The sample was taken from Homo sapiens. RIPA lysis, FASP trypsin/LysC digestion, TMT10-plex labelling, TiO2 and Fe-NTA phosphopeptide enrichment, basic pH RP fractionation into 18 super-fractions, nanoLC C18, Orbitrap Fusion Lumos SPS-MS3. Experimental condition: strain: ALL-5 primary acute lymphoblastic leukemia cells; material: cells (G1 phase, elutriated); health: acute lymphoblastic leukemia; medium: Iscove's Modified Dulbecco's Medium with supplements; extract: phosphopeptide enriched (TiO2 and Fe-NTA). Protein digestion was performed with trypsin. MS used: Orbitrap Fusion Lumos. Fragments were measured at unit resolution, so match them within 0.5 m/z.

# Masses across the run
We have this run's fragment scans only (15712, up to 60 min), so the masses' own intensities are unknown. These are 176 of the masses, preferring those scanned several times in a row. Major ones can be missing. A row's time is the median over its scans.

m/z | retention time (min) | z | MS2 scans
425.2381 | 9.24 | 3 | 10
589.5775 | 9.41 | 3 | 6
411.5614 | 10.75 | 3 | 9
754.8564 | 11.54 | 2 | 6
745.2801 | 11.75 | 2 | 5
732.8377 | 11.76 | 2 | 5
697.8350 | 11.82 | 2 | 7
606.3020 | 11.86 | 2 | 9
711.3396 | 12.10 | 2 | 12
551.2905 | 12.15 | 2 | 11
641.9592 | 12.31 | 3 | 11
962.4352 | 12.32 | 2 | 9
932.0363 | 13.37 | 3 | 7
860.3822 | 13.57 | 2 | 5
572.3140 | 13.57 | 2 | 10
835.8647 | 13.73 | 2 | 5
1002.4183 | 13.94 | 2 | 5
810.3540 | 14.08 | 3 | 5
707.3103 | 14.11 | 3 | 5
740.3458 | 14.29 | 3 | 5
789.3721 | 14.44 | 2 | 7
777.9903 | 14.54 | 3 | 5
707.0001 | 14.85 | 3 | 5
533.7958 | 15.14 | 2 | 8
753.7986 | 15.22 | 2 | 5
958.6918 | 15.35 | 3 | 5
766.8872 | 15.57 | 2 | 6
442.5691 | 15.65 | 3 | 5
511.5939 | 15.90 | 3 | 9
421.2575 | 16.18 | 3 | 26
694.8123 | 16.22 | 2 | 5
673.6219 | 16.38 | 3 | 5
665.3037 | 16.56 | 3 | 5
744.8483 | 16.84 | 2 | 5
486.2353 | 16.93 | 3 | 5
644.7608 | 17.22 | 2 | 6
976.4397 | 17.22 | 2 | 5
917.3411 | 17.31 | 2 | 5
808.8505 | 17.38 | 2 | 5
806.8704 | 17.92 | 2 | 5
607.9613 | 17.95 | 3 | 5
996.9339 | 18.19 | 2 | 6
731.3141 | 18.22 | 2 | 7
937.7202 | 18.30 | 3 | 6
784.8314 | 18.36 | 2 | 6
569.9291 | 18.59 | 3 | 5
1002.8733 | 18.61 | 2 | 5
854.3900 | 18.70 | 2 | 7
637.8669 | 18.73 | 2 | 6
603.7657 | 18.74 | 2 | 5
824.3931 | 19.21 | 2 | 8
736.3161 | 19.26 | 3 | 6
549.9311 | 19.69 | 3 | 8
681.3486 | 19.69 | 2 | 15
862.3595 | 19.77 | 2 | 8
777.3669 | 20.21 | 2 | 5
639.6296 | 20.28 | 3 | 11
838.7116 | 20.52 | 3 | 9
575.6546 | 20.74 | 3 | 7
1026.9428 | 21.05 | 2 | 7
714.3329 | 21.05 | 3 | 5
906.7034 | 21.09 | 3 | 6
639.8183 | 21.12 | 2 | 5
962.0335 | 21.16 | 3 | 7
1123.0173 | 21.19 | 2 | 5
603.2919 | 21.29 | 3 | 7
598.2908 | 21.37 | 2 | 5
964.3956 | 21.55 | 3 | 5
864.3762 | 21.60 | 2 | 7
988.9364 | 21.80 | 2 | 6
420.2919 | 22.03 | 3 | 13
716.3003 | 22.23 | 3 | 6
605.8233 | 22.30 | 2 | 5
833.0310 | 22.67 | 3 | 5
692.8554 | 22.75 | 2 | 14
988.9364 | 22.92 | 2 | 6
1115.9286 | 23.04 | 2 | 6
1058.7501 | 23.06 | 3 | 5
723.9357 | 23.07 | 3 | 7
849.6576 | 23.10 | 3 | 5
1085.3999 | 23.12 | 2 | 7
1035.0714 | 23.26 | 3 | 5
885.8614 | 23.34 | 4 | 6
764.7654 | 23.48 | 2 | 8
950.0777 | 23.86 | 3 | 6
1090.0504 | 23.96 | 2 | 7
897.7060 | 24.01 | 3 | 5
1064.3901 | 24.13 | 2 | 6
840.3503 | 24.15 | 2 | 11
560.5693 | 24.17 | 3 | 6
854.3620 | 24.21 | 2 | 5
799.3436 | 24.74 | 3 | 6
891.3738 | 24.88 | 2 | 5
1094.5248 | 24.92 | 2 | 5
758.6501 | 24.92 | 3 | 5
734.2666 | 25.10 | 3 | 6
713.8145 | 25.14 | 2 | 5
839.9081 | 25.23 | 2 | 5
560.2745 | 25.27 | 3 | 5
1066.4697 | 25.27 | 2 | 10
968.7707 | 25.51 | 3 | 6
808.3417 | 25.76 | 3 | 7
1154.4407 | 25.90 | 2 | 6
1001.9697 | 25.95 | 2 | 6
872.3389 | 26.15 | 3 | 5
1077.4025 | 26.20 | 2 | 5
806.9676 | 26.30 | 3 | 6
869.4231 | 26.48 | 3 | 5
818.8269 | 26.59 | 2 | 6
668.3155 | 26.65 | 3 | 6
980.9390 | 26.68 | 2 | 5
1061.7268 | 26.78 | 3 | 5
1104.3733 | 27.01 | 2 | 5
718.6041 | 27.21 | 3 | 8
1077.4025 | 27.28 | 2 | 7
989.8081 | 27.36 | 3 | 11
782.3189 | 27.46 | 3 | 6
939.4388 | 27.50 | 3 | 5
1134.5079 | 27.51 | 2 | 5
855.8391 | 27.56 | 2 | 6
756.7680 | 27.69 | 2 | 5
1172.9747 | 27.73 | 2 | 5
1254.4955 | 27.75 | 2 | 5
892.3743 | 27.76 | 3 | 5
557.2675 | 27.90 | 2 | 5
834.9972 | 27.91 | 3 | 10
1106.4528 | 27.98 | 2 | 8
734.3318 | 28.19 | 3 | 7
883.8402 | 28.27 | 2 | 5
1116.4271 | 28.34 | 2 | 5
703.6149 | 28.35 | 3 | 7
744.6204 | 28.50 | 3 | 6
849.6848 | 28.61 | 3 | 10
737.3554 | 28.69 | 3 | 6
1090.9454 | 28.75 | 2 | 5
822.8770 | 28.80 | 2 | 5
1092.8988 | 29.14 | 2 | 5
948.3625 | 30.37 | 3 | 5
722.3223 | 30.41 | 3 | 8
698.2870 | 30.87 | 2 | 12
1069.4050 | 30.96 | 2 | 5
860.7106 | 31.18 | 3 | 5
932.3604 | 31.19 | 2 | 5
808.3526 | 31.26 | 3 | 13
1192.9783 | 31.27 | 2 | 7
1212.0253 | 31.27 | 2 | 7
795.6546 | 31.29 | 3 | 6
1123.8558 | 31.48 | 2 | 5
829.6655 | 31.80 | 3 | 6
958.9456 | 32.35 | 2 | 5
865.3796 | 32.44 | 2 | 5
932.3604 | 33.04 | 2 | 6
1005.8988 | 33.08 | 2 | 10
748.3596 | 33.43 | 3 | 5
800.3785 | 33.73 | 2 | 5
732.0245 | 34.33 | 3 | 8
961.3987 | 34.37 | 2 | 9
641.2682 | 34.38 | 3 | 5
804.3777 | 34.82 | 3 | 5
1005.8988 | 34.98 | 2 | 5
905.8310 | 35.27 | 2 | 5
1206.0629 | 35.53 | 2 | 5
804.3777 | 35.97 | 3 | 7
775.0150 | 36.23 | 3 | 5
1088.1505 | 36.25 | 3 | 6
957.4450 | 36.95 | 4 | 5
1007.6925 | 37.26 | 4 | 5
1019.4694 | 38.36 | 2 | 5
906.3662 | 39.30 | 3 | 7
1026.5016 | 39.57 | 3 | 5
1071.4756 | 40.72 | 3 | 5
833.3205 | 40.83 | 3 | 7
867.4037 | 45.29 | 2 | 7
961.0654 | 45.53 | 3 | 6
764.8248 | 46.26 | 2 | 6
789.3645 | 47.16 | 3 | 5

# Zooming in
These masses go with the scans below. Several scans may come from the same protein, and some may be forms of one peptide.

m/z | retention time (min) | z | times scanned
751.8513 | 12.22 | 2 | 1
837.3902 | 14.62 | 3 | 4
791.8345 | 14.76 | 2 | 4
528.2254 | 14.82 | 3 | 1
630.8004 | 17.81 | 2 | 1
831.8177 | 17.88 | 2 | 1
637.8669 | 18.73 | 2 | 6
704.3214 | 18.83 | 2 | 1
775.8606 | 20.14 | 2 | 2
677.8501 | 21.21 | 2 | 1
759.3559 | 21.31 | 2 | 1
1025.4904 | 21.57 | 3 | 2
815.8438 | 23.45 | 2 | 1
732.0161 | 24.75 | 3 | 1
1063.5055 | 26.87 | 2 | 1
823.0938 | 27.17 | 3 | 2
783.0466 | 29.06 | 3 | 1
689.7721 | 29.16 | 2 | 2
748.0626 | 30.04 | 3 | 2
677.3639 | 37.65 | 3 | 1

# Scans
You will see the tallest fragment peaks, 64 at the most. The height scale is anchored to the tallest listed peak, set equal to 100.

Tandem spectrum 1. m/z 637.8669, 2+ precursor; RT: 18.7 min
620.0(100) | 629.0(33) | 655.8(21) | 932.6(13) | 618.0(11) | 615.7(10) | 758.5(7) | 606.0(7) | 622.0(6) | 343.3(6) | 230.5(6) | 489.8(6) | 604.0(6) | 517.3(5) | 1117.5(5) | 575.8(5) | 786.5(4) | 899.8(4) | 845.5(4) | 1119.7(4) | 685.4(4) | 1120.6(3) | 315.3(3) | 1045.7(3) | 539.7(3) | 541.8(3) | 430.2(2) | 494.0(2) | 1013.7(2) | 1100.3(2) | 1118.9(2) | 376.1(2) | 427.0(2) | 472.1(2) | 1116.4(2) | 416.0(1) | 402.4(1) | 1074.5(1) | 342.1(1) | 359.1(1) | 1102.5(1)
Suggested sequence: [+229.1629]-LSSPATLNSR
Chance of being right: 99%
Marked peaks:
315.3 → a1
343.3 → b1
402.4 → a2
430.2 → b2
517.3 → b3
629.0 → prec-H2O 2+
685.4 → b5
786.5 → b6
845.5 → y8
899.8 → b7
932.6 → y9
1013.7 → b8

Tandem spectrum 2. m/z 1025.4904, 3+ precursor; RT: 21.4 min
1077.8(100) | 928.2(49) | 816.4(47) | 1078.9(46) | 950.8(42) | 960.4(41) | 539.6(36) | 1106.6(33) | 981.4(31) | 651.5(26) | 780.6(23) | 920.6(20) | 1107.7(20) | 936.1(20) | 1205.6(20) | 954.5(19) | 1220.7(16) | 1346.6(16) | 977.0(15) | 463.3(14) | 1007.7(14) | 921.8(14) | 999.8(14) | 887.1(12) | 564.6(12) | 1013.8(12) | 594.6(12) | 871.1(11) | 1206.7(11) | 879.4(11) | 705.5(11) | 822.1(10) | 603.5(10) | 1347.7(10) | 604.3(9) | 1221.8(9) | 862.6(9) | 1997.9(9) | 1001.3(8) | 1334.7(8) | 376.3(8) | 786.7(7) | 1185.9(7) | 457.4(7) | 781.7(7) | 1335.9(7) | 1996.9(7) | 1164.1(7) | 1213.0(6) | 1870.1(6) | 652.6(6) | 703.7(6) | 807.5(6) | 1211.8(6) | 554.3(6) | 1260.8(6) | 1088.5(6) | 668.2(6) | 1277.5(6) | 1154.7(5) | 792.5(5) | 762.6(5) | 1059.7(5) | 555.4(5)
Suggested sequence: [+229.1629]-DTSATSQSVNGS[+79.9663]PQAEQPSLESTSK[+229.1629]
Chance of being right: 99%
Marked peaks:
376.3 → y1
463.3 → y2
539.6 → y8 2+
564.6 → y3
603.5 → y9 2+
651.5 → y4
652.6 → y4 13C
668.2 → y10 2+
703.7 → y11 2+
705.5 → b5
780.6 → y5
781.7 → y5 13C
786.7 → b14-H3PO4 2+
792.5 → b6
816.4 → y13 2+
822.1 → b15-H3PO4 2+
871.1 → b15 2+
879.4 → y15-H3PO4 2+
920.6 → b7
928.2 → y15 2+
950.8 → b17-H3PO4 2+
999.8 → b17 2+
1007.7 → b8
1059.7 → y8-H2O
1077.8 → y8
1078.9 → y8 13C
1088.5 → b9-H2O
1106.6 → b9
1107.7 → b9 13C
1164.1 → b21-H3PO4 2+
1185.9 → y20 2+
1205.6 → y9
1206.7 → y9 13C
1213.0 → b21 2+
1220.7 → b10
1221.8 → b10 13C
1260.8 → b11-NH3
1277.5 → b11
1334.7 → y10
1335.9 → y10 13C
1346.6 → b12-H3PO4
1347.7 → b12-H3PO4 13C
1996.9 → b18-H3PO4

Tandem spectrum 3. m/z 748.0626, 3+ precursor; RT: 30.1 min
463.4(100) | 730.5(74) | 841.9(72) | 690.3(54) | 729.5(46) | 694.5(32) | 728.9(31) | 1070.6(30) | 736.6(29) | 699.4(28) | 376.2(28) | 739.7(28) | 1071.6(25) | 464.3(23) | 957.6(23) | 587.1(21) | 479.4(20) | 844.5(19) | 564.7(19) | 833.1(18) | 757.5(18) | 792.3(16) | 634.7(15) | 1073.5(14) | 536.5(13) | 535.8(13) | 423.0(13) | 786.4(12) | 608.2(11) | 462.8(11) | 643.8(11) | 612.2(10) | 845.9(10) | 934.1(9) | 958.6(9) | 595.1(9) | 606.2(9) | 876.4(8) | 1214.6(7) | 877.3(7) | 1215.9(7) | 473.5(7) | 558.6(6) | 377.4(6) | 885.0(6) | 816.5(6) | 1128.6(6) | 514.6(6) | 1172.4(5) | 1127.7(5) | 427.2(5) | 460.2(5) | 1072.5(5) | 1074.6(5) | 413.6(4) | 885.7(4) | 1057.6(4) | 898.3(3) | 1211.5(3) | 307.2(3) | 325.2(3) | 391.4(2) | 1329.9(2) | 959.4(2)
Suggested sequence: [+229.1629]-ETPSSILLGSNQGS[+79.9663]VSK[+229.1629]
Chance of being right: 95%
Marked peaks:
376.2 → y1
377.4 → y1 13C
423.0 → b6 2+
460.2 → b2
463.4 → y2
464.3 → y2 13C
479.4 → b7 2+
535.8 → b8 2+
564.7 → b9 2+
587.1 → y9 2+
608.2 → b10 2+
643.8 → y10 2+
728.9 → b12 2+
729.5 → y4
757.5 → b13 2+
786.4 → y5
792.3 → b14-H3PO4 2+
816.5 → y6-H3PO4
841.9 → b15-H3PO4 2+
844.5 → b6
885.0 → b16-H3PO4 2+
934.1 → b16 2+
957.6 → b7
958.6 → b7 13C
1070.6 → b8
1071.6 → b8 13C
1127.7 → b9
1172.4 → y9
1214.6 → b10

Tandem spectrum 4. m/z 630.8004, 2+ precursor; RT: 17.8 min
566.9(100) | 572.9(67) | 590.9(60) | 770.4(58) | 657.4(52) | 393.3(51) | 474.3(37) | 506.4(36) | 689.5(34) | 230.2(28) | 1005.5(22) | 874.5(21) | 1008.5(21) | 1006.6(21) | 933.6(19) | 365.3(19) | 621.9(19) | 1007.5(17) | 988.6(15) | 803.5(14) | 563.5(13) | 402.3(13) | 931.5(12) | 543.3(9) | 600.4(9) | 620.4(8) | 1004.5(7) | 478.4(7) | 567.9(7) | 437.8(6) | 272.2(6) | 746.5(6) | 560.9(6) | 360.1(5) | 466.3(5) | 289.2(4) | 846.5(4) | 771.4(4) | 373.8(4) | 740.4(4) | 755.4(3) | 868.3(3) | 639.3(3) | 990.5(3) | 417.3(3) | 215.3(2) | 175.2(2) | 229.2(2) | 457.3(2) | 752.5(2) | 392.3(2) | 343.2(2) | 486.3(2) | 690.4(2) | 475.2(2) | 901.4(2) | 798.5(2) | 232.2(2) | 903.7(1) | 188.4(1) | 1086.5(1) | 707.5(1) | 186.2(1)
Suggested sequence: [+229.1629]-YLGGS[+79.9663]GGAGGR
Chance of being right: 99%
Marked peaks:
175.2 → y1
215.3 → y2-NH3
232.2 → y2
289.2 → y3
365.3 → a1
393.3 → b1
417.3 → y5
474.3 → y6
475.2 → y6 13C
478.4 → a2
506.4 → b2
543.3 → y7-H3PO4
563.5 → b3
600.4 → y8-H3PO4
620.4 → b4
621.9 → prec-H2O 2+
657.4 → y9-H3PO4
689.5 → b5-H3PO4
690.4 → b5-H3PO4 13C
746.5 → b6-H3PO4
755.4 → y9
770.4 → y10-H3PO4
771.4 → y10-H3PO4 13C
803.5 → b7-H3PO4
868.3 → y10
874.5 → b8-H3PO4
931.5 → b9-H3PO4
988.6 → b10-H3PO4

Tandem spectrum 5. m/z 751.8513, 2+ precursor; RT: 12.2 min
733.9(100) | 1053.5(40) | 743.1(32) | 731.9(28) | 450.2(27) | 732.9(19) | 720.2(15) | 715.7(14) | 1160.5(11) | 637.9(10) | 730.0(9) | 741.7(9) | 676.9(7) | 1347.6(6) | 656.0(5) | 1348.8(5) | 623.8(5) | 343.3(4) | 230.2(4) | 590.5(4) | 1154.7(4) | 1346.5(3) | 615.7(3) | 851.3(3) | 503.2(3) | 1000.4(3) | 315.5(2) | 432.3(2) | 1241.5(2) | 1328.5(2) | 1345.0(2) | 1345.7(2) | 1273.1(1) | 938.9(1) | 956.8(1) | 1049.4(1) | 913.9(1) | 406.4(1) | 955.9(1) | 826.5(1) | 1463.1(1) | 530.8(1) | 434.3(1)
Suggested sequence: [+229.1629]-LC[+57.0215]SSSSSDTSSR
Chance of being right: 99%
Marked peaks:
343.3 → b1
432.3 → y4-H2O
450.2 → y4
503.2 → b2
590.5 → b3
743.1 → prec-H2O 2+
851.3 → b6
1000.4 → y10
1053.5 → b8
1154.7 → b9
1160.5 → y11
1241.5 → b10
1328.5 → b11

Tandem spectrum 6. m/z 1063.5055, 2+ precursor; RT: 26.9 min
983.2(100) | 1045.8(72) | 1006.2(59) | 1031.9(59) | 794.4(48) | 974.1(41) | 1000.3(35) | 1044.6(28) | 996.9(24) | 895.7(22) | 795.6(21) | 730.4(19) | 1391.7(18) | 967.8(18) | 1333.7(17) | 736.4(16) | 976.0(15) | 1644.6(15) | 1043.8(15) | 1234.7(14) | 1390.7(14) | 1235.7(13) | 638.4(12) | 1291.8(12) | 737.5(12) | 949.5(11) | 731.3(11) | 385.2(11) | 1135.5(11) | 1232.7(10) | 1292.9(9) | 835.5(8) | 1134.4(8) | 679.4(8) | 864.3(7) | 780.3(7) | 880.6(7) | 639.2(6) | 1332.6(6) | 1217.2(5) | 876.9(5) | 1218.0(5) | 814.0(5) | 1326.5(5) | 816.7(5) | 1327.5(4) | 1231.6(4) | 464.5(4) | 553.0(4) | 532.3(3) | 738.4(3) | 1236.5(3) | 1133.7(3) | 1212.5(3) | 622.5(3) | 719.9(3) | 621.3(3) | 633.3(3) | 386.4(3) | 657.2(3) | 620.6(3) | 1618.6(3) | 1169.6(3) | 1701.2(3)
Suggested sequence: [+229.1629]-SM[+15.9949]GTGDTPGLEVPSS[+79.9663]PLR
Chance of being right: 80%
Other candidates: [+229.1629]-SM[+15.9949]GTGDTPGLEVPS[+79.9663]SPLR (15%)
Marked peaks (first sequence):
385.2 → y3
464.5 → b2
621.3 → y5-H2O
622.5 → b4
638.4 → y6-H3PO4
679.4 → b5
736.4 → y6
794.4 → b6
835.5 → y7
895.7 → b7
1133.7 → y11-H3PO4
1231.6 → y11
1234.7 → y12-H3PO4
1235.7 → y12-H3PO4 13C
1291.8 → b11
1292.9 → b11 13C
1332.6 → y12
1390.7 → b12

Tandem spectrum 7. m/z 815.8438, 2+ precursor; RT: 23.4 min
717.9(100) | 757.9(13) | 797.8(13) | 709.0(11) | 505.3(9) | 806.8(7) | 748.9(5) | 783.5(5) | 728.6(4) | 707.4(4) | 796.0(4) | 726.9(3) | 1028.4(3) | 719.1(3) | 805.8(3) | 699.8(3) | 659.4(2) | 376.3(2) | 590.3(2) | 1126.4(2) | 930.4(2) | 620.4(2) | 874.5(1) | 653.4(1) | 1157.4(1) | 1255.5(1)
Suggested sequence: [+229.1629]-SSWS[+79.9663]S[+79.9663]SDEK[+229.1629]
Chance of being right: 65%
Other candidates: [+229.1629]-S[+79.9663]SWSS[+79.9663]SDEK[+229.1629] (10%); [+229.1629]-SS[+79.9663]WSS[+79.9663]SDEK[+229.1629] (5%); [+229.1629]-SSWS[+79.9663]SS[+79.9663]DEK[+229.1629] (5%)
Marked peaks (first sequence):
505.3 → y2
590.3 → b3
620.4 → y3
659.4 → b4-H3PO4
707.4 → y4
806.8 → prec-H2O 2+
1028.4 → b7-H3PO4
1126.4 → b7
1157.4 → b8-H3PO4
1255.5 → b8

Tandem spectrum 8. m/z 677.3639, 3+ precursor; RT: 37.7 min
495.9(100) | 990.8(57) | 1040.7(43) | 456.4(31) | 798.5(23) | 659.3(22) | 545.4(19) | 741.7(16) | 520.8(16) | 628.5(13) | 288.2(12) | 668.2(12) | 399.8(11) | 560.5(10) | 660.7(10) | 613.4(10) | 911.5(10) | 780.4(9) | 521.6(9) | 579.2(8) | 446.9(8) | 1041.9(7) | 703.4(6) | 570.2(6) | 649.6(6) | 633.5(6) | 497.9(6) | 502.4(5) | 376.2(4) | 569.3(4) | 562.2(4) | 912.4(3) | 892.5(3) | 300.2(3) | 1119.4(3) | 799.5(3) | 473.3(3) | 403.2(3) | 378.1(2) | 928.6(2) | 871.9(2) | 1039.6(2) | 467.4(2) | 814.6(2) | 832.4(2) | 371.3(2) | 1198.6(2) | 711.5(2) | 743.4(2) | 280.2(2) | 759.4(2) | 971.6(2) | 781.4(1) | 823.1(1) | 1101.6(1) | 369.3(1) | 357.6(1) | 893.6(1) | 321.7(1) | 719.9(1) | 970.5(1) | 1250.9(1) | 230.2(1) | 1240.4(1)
Suggested sequence: [+229.1629]-SEVPVGLEPIS[+79.9663]PLDLR
Chance of being right: 99%
Marked peaks:
288.2 → y2
399.8 → b6 2+
403.2 → y3
446.9 → y8-H3PO4 2+
456.4 → b7 2+
495.9 → y8 2+
520.8 → b8 2+
545.4 → b3
560.5 → y9 2+ or b9-H2O 2+
569.3 → b9 2+
613.4 → y5
660.7 → b11-H3PO4 2+
741.7 → b5
780.4 → y6
781.4 → y6 13C
798.5 → b6
799.5 → b6 13C
871.9 → b14 2+
892.5 → y8-H3PO4
911.5 → b7
912.4 → b7 13C
928.6 → b15 2+
1040.7 → b8

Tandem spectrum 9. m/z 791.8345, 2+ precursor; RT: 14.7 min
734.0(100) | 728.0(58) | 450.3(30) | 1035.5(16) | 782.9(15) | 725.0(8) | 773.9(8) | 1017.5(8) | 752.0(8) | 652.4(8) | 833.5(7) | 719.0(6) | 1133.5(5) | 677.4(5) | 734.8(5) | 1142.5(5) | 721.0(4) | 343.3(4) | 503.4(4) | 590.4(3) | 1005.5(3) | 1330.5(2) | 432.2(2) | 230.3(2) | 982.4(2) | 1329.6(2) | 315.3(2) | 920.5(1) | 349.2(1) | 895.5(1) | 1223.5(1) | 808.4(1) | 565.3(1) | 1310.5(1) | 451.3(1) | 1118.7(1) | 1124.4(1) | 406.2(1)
Compared with scan 5, this peptide measures about 79.97 Da heavier. Shared peaks include that scan's b1, b2, b3 and y4. Shifted by that mass: that scan's b8 to 1133.5.
Suggested sequence: [+229.1629]-LC[+57.0215]SSSS[+79.9663]SDTSSR
Chance of being right: 65%
Other candidates: [+229.1629]-LC[+57.0215]SSS[+79.9663]SSDTSSR (30%)
Marked peaks (first sequence):
315.3 → a1
343.3 → b1
349.2 → y3
450.3 → y4
451.3 → y4 13C
503.4 → b2
590.4 → b3
652.4 → y6
677.4 → b4
782.9 → prec-H2O 2+
808.4 → y8-H3PO4
833.5 → b6-H3PO4
895.5 → y9-H3PO4
920.5 → b7-H3PO4
1035.5 → b8-H3PO4
1133.5 → b8
1142.5 → y11-H3PO4

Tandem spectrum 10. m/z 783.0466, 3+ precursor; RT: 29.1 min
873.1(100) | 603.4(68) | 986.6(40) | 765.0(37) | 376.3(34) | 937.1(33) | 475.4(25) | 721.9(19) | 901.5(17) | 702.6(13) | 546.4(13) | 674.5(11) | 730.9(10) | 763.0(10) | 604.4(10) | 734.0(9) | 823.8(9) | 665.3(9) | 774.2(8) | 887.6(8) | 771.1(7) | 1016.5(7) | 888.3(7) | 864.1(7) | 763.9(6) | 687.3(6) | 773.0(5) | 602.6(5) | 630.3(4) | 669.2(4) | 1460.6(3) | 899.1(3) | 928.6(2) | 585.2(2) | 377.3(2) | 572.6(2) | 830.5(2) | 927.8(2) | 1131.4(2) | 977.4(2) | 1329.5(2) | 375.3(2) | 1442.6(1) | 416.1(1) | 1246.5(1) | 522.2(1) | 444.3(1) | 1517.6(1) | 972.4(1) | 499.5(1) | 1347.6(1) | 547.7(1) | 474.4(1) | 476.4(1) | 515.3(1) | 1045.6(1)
Suggested sequence: [+229.1629]-SDSS[+79.9663]AC[+57.0215]VDDTLGQVGAVK[+229.1629]
Chance of being right: 50%
Other candidates: [+229.1629]-SDS[+79.9663]SAC[+57.0215]VDDTLGQVGAVK[+229.1629] (35%); [+229.1629]-S[+79.9663]DSSAC[+57.0215]VDDTLGQVGAVK[+229.1629] (10%)
Marked peaks (first sequence):
376.3 → y1
377.3 → y1 13C
475.4 → y2
476.4 → y2 13C
546.4 → y3
603.4 → y4
604.4 → y4 13C
665.3 → b10-H2O 2+
674.5 → b10 2+
702.6 → y5
721.9 → b11-H2O 2+
730.9 → b11 2+
774.2 → b13-H3PO4 2+
823.8 → b13 2+ or b14-H3PO4 2+
830.5 → y6
864.1 → b14-H2O 2+
873.1 → b14 2+
887.6 → y7
888.3 → b16-H3PO4 2+
901.5 → b15 2+
937.1 → b16 2+
986.6 → b17 2+
1016.5 → b7
1131.4 → b8
1246.5 → b9
1460.6 → b11

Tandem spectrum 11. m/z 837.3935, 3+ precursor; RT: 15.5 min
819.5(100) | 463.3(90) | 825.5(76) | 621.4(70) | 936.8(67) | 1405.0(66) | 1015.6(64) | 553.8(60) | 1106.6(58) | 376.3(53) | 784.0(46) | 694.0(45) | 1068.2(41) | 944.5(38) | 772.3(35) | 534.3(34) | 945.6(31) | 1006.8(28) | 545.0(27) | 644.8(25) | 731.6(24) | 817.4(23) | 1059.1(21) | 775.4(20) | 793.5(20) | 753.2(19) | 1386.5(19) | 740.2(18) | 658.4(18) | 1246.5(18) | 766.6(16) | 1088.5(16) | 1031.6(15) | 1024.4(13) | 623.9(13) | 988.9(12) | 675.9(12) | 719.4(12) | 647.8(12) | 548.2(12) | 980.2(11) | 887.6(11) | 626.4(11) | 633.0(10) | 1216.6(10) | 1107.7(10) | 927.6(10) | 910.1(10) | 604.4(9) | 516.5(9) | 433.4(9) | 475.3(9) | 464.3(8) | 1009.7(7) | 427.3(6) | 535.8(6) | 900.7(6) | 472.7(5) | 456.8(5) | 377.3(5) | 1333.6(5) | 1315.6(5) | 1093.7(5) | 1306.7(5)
Suggested sequence: [+229.1629]-SSQGSSS[+79.9663]STQSAPSETASASK[+229.1629]
Chance of being right: 25%
Other candidates: [+229.1629]-SSQGSSSS[+79.9663]TQSAPSETASASK[+229.1629] (20%); [+229.1629]-SSQGSS[+79.9663]SSTQSAPSETASASK[+229.1629] (20%); [+229.1629]-SS[+79.9663]QGSSSSTQSAPSETASASK[+229.1629] (15%)
Marked peaks (first sequence):
376.3 → y1
377.3 → y1 13C
463.3 → y2
464.3 → y2 13C
534.3 → y3
553.8 → y9 2+
604.4 → y4-NH3
621.4 → y4
623.9 → b10 2+ or y11-H2O 2+
633.0 → y11 2+
658.4 → b5-H2O or b11-H2O 2+
694.0 → b12-H2O 2+
793.5 → y6
825.5 → y15-H3PO4 2+
910.1 → b16 2+
980.2 → b18-H2O 2+
988.9 → b18 2+
1009.7 → y8
1015.6 → b19-H2O 2+
1024.4 → b19 2+
1059.1 → b20-H2O 2+
1068.2 → b20 2+
1088.5 → y20-H2O 2+ or y9-H2O
1106.6 → y9
1107.7 → y9 13C
1246.5 → b10
1306.7 → b12-H3PO4
1315.6 → b11-H2O
1333.6 → b11

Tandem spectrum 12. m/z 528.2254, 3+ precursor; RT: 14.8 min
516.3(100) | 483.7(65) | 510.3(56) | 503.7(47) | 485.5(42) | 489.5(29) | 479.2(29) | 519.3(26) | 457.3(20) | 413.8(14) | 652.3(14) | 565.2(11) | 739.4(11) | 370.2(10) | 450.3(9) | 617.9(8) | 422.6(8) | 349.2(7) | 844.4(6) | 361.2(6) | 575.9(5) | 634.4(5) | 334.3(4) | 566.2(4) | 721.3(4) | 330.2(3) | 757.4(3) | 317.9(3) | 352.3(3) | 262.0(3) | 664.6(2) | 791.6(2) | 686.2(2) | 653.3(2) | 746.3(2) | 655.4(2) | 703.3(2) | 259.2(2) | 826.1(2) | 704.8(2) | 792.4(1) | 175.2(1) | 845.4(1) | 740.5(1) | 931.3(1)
Suggested sequence: [+229.1629]-LC[+57.0215]S[+79.9663]SSSSDTSSR
Chance of being right: 80%
Other candidates: [+229.1629]-LC[+57.0215]SS[+79.9663]SSSDTSSR (15%)
Marked peaks (first sequence):
262.0 → y2
349.2 → y3
361.2 → y7-H2O 2+
370.2 → y7 2+
413.8 → y8 2+
450.3 → y4
457.3 → y9 2+ or b6-H2O 2+
565.2 → y5
566.2 → y5 13C
617.9 → b9 2+
739.4 → y7
740.5 → y7 13C
757.4 → b4
844.4 → b5
845.4 → b5 13C
931.3 → b6

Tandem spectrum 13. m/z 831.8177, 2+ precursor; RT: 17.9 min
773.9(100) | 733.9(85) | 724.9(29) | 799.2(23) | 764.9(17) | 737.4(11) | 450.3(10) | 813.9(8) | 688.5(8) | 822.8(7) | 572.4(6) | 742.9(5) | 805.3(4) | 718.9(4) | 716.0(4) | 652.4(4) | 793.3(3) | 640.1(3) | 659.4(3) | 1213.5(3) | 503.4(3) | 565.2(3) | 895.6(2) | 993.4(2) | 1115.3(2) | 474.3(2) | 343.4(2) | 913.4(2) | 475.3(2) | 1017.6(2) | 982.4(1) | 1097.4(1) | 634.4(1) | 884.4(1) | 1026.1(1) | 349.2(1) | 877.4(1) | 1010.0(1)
Suggested sequence: [+229.1629]-LC[+57.0215]S[+79.9663]SSS[+79.9663]SDTSSR
Chance of being right: 45%
Other candidates: [+229.1629]-LC[+57.0215]S[+79.9663]SS[+79.9663]SSDTSSR (30%); [+229.1629]-LC[+57.0215]S[+79.9663]SSSS[+79.9663]DTSSR (5%)
Marked peaks (first sequence):
349.2 → y3
450.3 → y4
503.4 → b2
572.4 → b3-H3PO4
634.4 → y6-H2O
659.4 → b4-H3PO4
822.8 → prec-H2O 2+
895.6 → y9-H3PO4
913.4 → b6-H3PO4
1213.5 → b8

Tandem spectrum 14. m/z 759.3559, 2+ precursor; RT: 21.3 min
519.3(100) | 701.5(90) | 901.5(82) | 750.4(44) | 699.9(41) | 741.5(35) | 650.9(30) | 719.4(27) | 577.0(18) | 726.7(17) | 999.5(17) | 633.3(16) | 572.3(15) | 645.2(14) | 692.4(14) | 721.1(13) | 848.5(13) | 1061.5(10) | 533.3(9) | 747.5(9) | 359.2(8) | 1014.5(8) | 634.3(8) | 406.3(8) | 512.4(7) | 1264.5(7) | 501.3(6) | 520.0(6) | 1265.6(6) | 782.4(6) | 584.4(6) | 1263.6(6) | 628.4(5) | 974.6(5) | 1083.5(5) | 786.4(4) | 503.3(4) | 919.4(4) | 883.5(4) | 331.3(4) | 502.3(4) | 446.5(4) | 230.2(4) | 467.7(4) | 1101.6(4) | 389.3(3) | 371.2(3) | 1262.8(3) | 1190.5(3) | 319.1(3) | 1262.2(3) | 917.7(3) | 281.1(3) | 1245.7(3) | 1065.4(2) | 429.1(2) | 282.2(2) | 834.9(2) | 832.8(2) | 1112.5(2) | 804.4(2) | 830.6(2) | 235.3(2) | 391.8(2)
Suggested sequence: [+229.1629]-ESGS[+79.9663]TLDLSGSR
Chance of being right: 90%
Other candidates: [+229.1629]-ESGST[+79.9663]LDLSGSR (5%)
Marked peaks (first sequence):
319.1 → y3
331.3 → a1
359.2 → b1
389.3 → y4-NH3
406.3 → y4
501.3 → y5-H2O
503.3 → b3
519.3 → y5
572.3 → b4-H3PO4
747.5 → y7
750.4 → prec-H2O 2+
786.4 → b6-H3PO4
830.6 → y8-H2O
848.5 → y8
901.5 → b7-H3PO4
974.6 → y10-H3PO4
999.5 → b7
1014.5 → b8-H3PO4
1061.5 → y11-H3PO4
1101.6 → b9-H3PO4
1112.5 → b8
1245.7 → b11-H3PO4

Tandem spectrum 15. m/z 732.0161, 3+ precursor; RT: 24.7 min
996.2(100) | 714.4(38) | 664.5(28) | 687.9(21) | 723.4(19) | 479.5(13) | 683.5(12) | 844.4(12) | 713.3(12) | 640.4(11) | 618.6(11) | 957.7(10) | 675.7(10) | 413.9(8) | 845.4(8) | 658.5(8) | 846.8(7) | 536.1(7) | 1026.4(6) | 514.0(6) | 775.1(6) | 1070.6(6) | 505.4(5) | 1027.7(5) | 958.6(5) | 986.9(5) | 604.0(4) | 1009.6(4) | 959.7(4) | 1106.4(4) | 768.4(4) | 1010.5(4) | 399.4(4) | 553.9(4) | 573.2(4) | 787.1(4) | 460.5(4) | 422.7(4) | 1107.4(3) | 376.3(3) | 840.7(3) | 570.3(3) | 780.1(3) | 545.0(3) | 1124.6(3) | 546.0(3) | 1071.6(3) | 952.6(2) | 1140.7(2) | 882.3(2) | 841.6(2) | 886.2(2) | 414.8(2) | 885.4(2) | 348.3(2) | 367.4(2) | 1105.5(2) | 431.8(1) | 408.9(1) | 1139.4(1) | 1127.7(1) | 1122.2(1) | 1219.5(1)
Suggested sequence: [+229.1629]-ETPSSILLGSNQGS[+79.9663]DHSR
Chance of being right: 70%
Other candidates: [+229.1629]-ETPSSILLGS[+79.9663]NQGSDHSR (15%); [+229.1629]-ETPSSILLGSNQGSDHS[+79.9663]R (15%)
Marked peaks (first sequence):
399.4 → y3
479.5 → b7 2+
570.3 → y11-H3PO4 2+
640.4 → y6-H3PO4
675.7 → y12 2+
683.5 → y13-H3PO4 2+
713.3 → b5-H2O
723.4 → y13-H2O 2+
768.4 → y7-H3PO4
844.4 → b6
845.4 → b6 13C
882.3 → y8-H3PO4
957.7 → b7
958.6 → b7 13C
1026.4 → y10-H3PO4
1070.6 → b8
1071.6 → b8 13C
1124.6 → y10
1127.7 → b9
1139.4 → y11-H3PO4

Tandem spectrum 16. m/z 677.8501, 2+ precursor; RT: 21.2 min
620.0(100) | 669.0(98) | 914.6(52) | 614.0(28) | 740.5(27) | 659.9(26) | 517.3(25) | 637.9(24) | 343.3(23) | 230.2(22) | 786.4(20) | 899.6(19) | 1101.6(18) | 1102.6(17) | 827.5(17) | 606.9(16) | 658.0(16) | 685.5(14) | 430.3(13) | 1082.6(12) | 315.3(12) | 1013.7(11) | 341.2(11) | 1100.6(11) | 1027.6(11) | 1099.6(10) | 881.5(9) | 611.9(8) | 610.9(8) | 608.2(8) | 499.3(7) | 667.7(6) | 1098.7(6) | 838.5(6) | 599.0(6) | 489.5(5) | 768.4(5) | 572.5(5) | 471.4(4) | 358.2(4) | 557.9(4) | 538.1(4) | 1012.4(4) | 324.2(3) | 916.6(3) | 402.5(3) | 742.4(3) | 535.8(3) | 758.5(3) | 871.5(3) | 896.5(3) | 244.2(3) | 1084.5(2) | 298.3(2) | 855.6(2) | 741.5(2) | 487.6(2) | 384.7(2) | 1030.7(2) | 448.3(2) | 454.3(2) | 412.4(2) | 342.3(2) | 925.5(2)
Compared with scan 1, the neutral mass is about 79.97 Da heavier. Shared peaks include that scan's b1, b2, b3, b5, b6, b7 and b8. Shifted by that mass: scan 1's y9 to 1012.4.
Suggested sequence: [+229.1629]-LSSPATLNS[+79.9663]R
Chance of being right: 99%
Marked peaks:
244.2 → y2-H3PO4
315.3 → a1
324.2 → y2-H2O
343.3 → b1
358.2 → y3-H3PO4
402.5 → a2
412.4 → b2-H2O
430.3 → b2
471.4 → y4-H3PO4
499.3 → b3-H2O
517.3 → b3
572.5 → y5-H3PO4
669.0 → prec-H2O 2+
685.5 → b5
740.5 → y7-H3PO4
741.5 → y7-H3PO4 13C
758.5 → a6
768.4 → b6-H2O
786.4 → b6
827.5 → y8-H3PO4
838.5 → y7
871.5 → a7
881.5 → b7-H2O
899.6 → b7
914.6 → y9-H3PO4
1012.4 → y9
1013.7 → b8
1082.6 → b9-H3PO4

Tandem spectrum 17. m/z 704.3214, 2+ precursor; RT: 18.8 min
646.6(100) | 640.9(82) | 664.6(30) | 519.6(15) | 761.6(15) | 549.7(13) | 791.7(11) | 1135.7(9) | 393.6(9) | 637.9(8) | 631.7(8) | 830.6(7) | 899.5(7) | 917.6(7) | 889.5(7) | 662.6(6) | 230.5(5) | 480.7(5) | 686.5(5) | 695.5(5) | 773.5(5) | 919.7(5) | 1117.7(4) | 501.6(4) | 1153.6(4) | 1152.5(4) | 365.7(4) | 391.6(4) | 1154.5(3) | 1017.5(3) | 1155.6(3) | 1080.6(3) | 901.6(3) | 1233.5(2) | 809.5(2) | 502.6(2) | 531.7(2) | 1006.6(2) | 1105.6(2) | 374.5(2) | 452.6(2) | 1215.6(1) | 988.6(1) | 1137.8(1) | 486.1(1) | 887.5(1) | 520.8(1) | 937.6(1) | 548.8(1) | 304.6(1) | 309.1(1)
Suggested sequence: [+229.1629]-YSS[+79.9663]LEQSER
Chance of being right: 95%
Marked peaks:
365.7 → a1
391.6 → y3
393.6 → b1
480.7 → b2
501.6 → y4-H2O
519.6 → y4
549.7 → b3-H3PO4
662.6 → b4-H3PO4
761.6 → y6
791.7 → b5-H3PO4
830.6 → y7-H3PO4
889.5 → b5
917.6 → y8-H3PO4
919.7 → b6-H3PO4
1135.7 → b8-H3PO4

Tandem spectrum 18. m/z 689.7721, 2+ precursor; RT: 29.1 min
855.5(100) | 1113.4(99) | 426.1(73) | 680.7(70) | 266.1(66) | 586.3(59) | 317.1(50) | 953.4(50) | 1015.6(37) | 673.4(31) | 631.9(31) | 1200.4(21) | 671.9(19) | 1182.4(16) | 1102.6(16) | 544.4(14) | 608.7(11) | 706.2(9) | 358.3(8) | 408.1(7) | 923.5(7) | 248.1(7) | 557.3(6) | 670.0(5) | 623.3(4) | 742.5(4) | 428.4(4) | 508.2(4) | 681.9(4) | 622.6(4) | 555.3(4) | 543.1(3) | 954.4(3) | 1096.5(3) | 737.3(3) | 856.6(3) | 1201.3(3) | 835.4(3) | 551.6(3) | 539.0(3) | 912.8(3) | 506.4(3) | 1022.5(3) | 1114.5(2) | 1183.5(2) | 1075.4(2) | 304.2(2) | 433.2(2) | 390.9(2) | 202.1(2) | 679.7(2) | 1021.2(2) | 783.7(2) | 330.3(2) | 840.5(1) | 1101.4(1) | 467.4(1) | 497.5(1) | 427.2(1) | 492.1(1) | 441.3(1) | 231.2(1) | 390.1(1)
Suggested sequence: [+229.1629]-QWES[+79.9663]LC[+57.0215]SC[+57.0215]
Chance of being right: 99%
Marked peaks:
248.1 → y2-H2O
266.1 → y2
358.3 → b1
408.1 → y3-H2O
426.1 → y3
427.2 → y3 13C
544.4 → b2
673.4 → b3
680.7 → prec-H2O 2+
706.2 → y5
737.3 → y6-H3PO4
742.5 → b4-H3PO4
835.4 → y6
855.5 → b5-H3PO4
856.6 → b5-H3PO4 13C
953.4 → b5
954.4 → b5 13C
1015.6 → b6-H3PO4
1096.5 → b6-NH3
1102.6 → b7-H3PO4
1113.4 → b6
1114.5 → b6 13C
1182.4 → b7-H2O
1200.4 → b7
1201.3 → b7 13C

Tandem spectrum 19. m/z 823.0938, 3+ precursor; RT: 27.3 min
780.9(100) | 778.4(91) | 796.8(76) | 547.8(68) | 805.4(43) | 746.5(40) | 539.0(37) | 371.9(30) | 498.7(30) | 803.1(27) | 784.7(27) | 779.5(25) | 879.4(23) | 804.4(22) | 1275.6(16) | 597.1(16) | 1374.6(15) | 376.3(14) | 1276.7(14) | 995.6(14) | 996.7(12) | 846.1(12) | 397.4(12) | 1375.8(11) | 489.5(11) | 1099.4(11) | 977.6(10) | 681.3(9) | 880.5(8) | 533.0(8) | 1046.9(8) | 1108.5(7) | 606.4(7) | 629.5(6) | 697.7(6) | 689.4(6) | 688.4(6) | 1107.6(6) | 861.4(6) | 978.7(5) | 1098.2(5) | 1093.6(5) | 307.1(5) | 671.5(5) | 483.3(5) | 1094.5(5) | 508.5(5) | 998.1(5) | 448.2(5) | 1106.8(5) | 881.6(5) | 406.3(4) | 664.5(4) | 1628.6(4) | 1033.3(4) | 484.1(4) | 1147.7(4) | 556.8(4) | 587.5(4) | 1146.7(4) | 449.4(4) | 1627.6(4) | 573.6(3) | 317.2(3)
Suggested sequence: [+229.1629]-SMGTGDTPGLEVPSS[+79.9663]PLRK[+229.1629]
Chance of being right: 95%
Marked peaks:
317.2 → b1
371.9 → y4 2+
376.3 → y1
406.3 → y5-H3PO4 2+
448.2 → b2
498.7 → y7-H3PO4 2+ or y6 2+
508.5 → b9-H2O 2+
547.8 → y8-H3PO4 2+ or y7 2+
597.1 → y8 2+
606.4 → b4
629.5 → b11-H2O 2+
697.7 → y11-H3PO4 2+
746.5 → y11 2+
778.4 → b6
779.5 → b6 13C
796.8 → y13-H3PO4 2+
861.4 → b7-H2O
879.4 → b7
880.5 → b7 13C
995.6 → y7-H3PO4
1033.3 → b9
1046.9 → b18 2+
1093.6 → y7
1146.7 → b10
1275.6 → b11
1276.7 → b11 13C
1374.6 → b12
1375.8 → b12 13C

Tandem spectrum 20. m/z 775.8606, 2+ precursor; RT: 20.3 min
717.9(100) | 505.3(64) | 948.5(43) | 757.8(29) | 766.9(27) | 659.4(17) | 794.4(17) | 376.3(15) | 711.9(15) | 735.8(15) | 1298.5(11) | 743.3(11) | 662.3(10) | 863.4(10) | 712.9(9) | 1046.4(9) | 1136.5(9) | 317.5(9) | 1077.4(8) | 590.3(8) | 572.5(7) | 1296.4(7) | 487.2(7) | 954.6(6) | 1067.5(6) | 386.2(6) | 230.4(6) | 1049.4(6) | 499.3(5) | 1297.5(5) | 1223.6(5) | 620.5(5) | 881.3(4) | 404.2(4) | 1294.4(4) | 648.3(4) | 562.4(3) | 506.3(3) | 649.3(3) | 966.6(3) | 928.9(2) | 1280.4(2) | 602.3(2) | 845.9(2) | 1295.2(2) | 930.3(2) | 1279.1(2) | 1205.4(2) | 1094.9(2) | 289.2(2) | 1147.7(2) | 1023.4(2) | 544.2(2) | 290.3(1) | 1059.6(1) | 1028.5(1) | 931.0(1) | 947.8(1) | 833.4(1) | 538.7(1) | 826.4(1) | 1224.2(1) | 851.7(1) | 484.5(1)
Suggested sequence: [+229.1629]-SSWS[+79.9663]SSDEK[+229.1629]
Chance of being right: 70%
Other candidates: [+229.1629]-SS[+79.9663]WSSSDEK[+229.1629] (25%)
Marked peaks (first sequence):
289.2 → a1
376.3 → y1 or a2
386.2 → b2-H2O
404.2 → b2
487.2 → y2-H2O
505.3 → y2
506.3 → y2 13C
562.4 → a3
572.5 → b3-H2O
590.3 → b3
602.3 → y3-H2O
620.5 → y3
659.4 → b4-H3PO4
766.9 → prec-H2O 2+
794.4 → y5
826.4 → b5-H2O
833.4 → b6-H3PO4
863.4 → y6-H3PO4
948.5 → b7-H3PO4
1046.4 → b7
1049.4 → y7-H3PO4
1077.4 → b8-H3PO4
1136.5 → y8-H3PO4

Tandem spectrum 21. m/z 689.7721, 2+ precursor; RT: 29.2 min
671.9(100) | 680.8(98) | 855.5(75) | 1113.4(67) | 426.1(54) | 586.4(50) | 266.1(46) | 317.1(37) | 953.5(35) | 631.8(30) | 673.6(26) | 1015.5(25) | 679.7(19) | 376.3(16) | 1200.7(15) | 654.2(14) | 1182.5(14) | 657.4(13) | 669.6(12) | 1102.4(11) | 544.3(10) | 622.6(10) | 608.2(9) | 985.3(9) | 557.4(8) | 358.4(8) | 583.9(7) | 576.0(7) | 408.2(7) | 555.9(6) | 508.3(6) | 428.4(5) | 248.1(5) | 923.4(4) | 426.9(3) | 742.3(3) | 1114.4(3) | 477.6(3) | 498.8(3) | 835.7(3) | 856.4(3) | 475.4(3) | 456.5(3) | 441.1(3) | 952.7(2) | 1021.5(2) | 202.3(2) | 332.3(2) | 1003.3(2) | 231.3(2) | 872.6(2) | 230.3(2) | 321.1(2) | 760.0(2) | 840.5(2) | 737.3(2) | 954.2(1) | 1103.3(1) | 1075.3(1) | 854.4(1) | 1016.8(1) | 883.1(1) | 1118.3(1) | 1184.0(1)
The same precursor as scan 18 and at about the same time. Recurring here: that scan's b1, b2, b5, b6, b7, y2 and y3.
Suggested sequence: [+229.1629]-QWES[+79.9663]LC[+57.0215]SC[+57.0215]
Chance of being right: 99%
Marked peaks:
248.1 → y2-H2O
266.1 → y2
358.4 → b1
408.2 → y3-H2O
426.1 → y3
426.9 → y3 13C
544.3 → b2
608.2 → y5-H3PO4
680.8 → prec-H2O 2+
737.3 → y6-H3PO4
742.3 → b4-H3PO4
855.5 → b5-H3PO4
856.4 → b5-H3PO4 13C
923.4 → y7-H3PO4
953.5 → b5
1003.3 → y7-H2O
1015.5 → b6-H3PO4
1021.5 → y7
1113.4 → b6
1114.4 → b6 13C
1182.5 → b7-H2O
1200.7 → b7

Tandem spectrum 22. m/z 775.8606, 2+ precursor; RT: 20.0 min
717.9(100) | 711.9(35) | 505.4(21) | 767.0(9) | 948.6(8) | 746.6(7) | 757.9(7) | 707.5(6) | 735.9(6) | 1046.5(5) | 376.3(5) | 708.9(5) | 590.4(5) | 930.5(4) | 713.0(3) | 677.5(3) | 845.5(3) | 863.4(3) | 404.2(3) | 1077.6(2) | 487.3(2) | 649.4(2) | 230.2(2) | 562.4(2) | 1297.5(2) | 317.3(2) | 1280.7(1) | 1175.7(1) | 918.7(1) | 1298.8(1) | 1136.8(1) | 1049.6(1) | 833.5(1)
Suggested sequence: [+229.1629]-SSWSS[+79.9663]SDEK[+229.1629]
Chance of being right: 90%
Other candidates: [+229.1629]-SSWS[+79.9663]SSDEK[+229.1629] (5%)
Marked peaks (first sequence):
317.3 → b1
404.2 → b2
487.3 → y2-H2O
505.4 → y2
562.4 → a3
590.4 → b3
677.5 → b4
707.5 → y4
746.6 → b5-H3PO4
767.0 → prec-H2O 2+
833.5 → b6-H3PO4
863.4 → y6-H3PO4
948.6 → b7-H3PO4
1046.5 → b7
1049.6 → y7-H3PO4
1077.6 → b8-H3PO4
1136.8 → y8-H3PO4

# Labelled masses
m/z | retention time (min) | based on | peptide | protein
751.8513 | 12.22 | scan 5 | [+229.1629]-LC[+57.0215]SSSSSDTSSR | ZC3HC1
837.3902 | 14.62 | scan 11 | [+229.1629]-SSQGSSS[+79.9663]STQSAPSETASASK[+229.1629] (only a guess) | ZMYND8, if the peptide is right
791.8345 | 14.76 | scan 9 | [+229.1629]-LC[+57.0215]SSSS[+79.9663]SDTSSR (site uncertain) | ZC3HC1
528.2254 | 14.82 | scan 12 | [+229.1629]-LC[+57.0215]S[+79.9663]SSSSDTSSR (site uncertain) | ZC3HC1
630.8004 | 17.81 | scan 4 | [+229.1629]-YLGGS[+79.9663]GGAGGR | SAMD1
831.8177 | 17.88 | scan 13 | [+229.1629]-LC[+57.0215]S[+79.9663]SSS[+79.9663]SDTSSR (only a guess) | ZC3HC1, if the peptide is right
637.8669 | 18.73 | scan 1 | [+229.1629]-LSSPATLNSR | Trypsin (P00761) of Sus scrofa, a contaminant
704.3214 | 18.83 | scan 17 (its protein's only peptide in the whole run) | [+229.1629]-YSS[+79.9663]LEQSER | SNUPN (rests on one peptide)
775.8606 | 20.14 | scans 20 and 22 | [+229.1629]-SSWSS[+79.9663]SDEK[+229.1629] (site uncertain) | ZMYND8
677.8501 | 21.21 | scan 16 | [+229.1629]-LSSPATLNS[+79.9663]R | Trypsin (P00761) of Sus scrofa, a contaminant
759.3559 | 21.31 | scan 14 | [+229.1629]-ESGS[+79.9663]TLDLSGSR (site uncertain) | ZMYND8
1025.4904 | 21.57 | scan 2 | [+229.1629]-DTSATSQSVNGS[+79.9663]PQAEQPSLESTSK[+229.1629] | ZC3HC1
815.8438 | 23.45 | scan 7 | [+229.1629]-SSWS[+79.9663]S[+79.9663]SDEK[+229.1629] (site uncertain) | ZMYND8
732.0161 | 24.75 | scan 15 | [+229.1629]-ETPSSILLGSNQGS[+79.9663]DHSR (site uncertain) | ZMYND8
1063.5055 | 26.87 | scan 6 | [+229.1629]-SM[+15.9949]GTGDTPGLEVPSS[+79.9663]PLR (site uncertain) | ZC3HC1
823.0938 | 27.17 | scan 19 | [+229.1629]-SMGTGDTPGLEVPSS[+79.9663]PLRK[+229.1629] | ZC3HC1
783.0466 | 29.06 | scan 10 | [+229.1629]-SDSS[+79.9663]AC[+57.0215]VDDTLGQVGAVK[+229.1629] (site uncertain) | HDAC9
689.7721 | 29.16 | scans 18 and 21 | [+229.1629]-QWES[+79.9663]LC[+57.0215]SC[+57.0215] | ZC3HC1
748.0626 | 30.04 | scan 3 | [+229.1629]-ETPSSILLGSNQGS[+79.9663]VSK[+229.1629] | a variant or close relative of ZMYND8
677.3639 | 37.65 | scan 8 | [+229.1629]-SEVPVGLEPIS[+79.9663]PLDLR | HDAC9

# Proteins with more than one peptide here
- Scans 2, 5, 6, 9, 12, 18, 19 and 21: 5 peptides of Zinc finger C3HC-type protein 1 (ZC3HC1, Q86WB0). These scans cover residues 51-75, 381-399, 405-416 and 495-502 of its 502 residues. Scan 13 may belong here too.
- Scans 3, 7, 14, 15, 20 and 22: 4 peptides of MYND-type zinc finger-containing chromatin reader ZMYND8 (ZMYND8, Q9ULU4) or of its close relatives. Scan 11 may belong here too.
- Scans 8 and 10: 2 peptides of Histone deacetylase 9 (HDAC9, Q9UKV0). These scans cover residues 12-27 and 529-546 of its 1011 residues.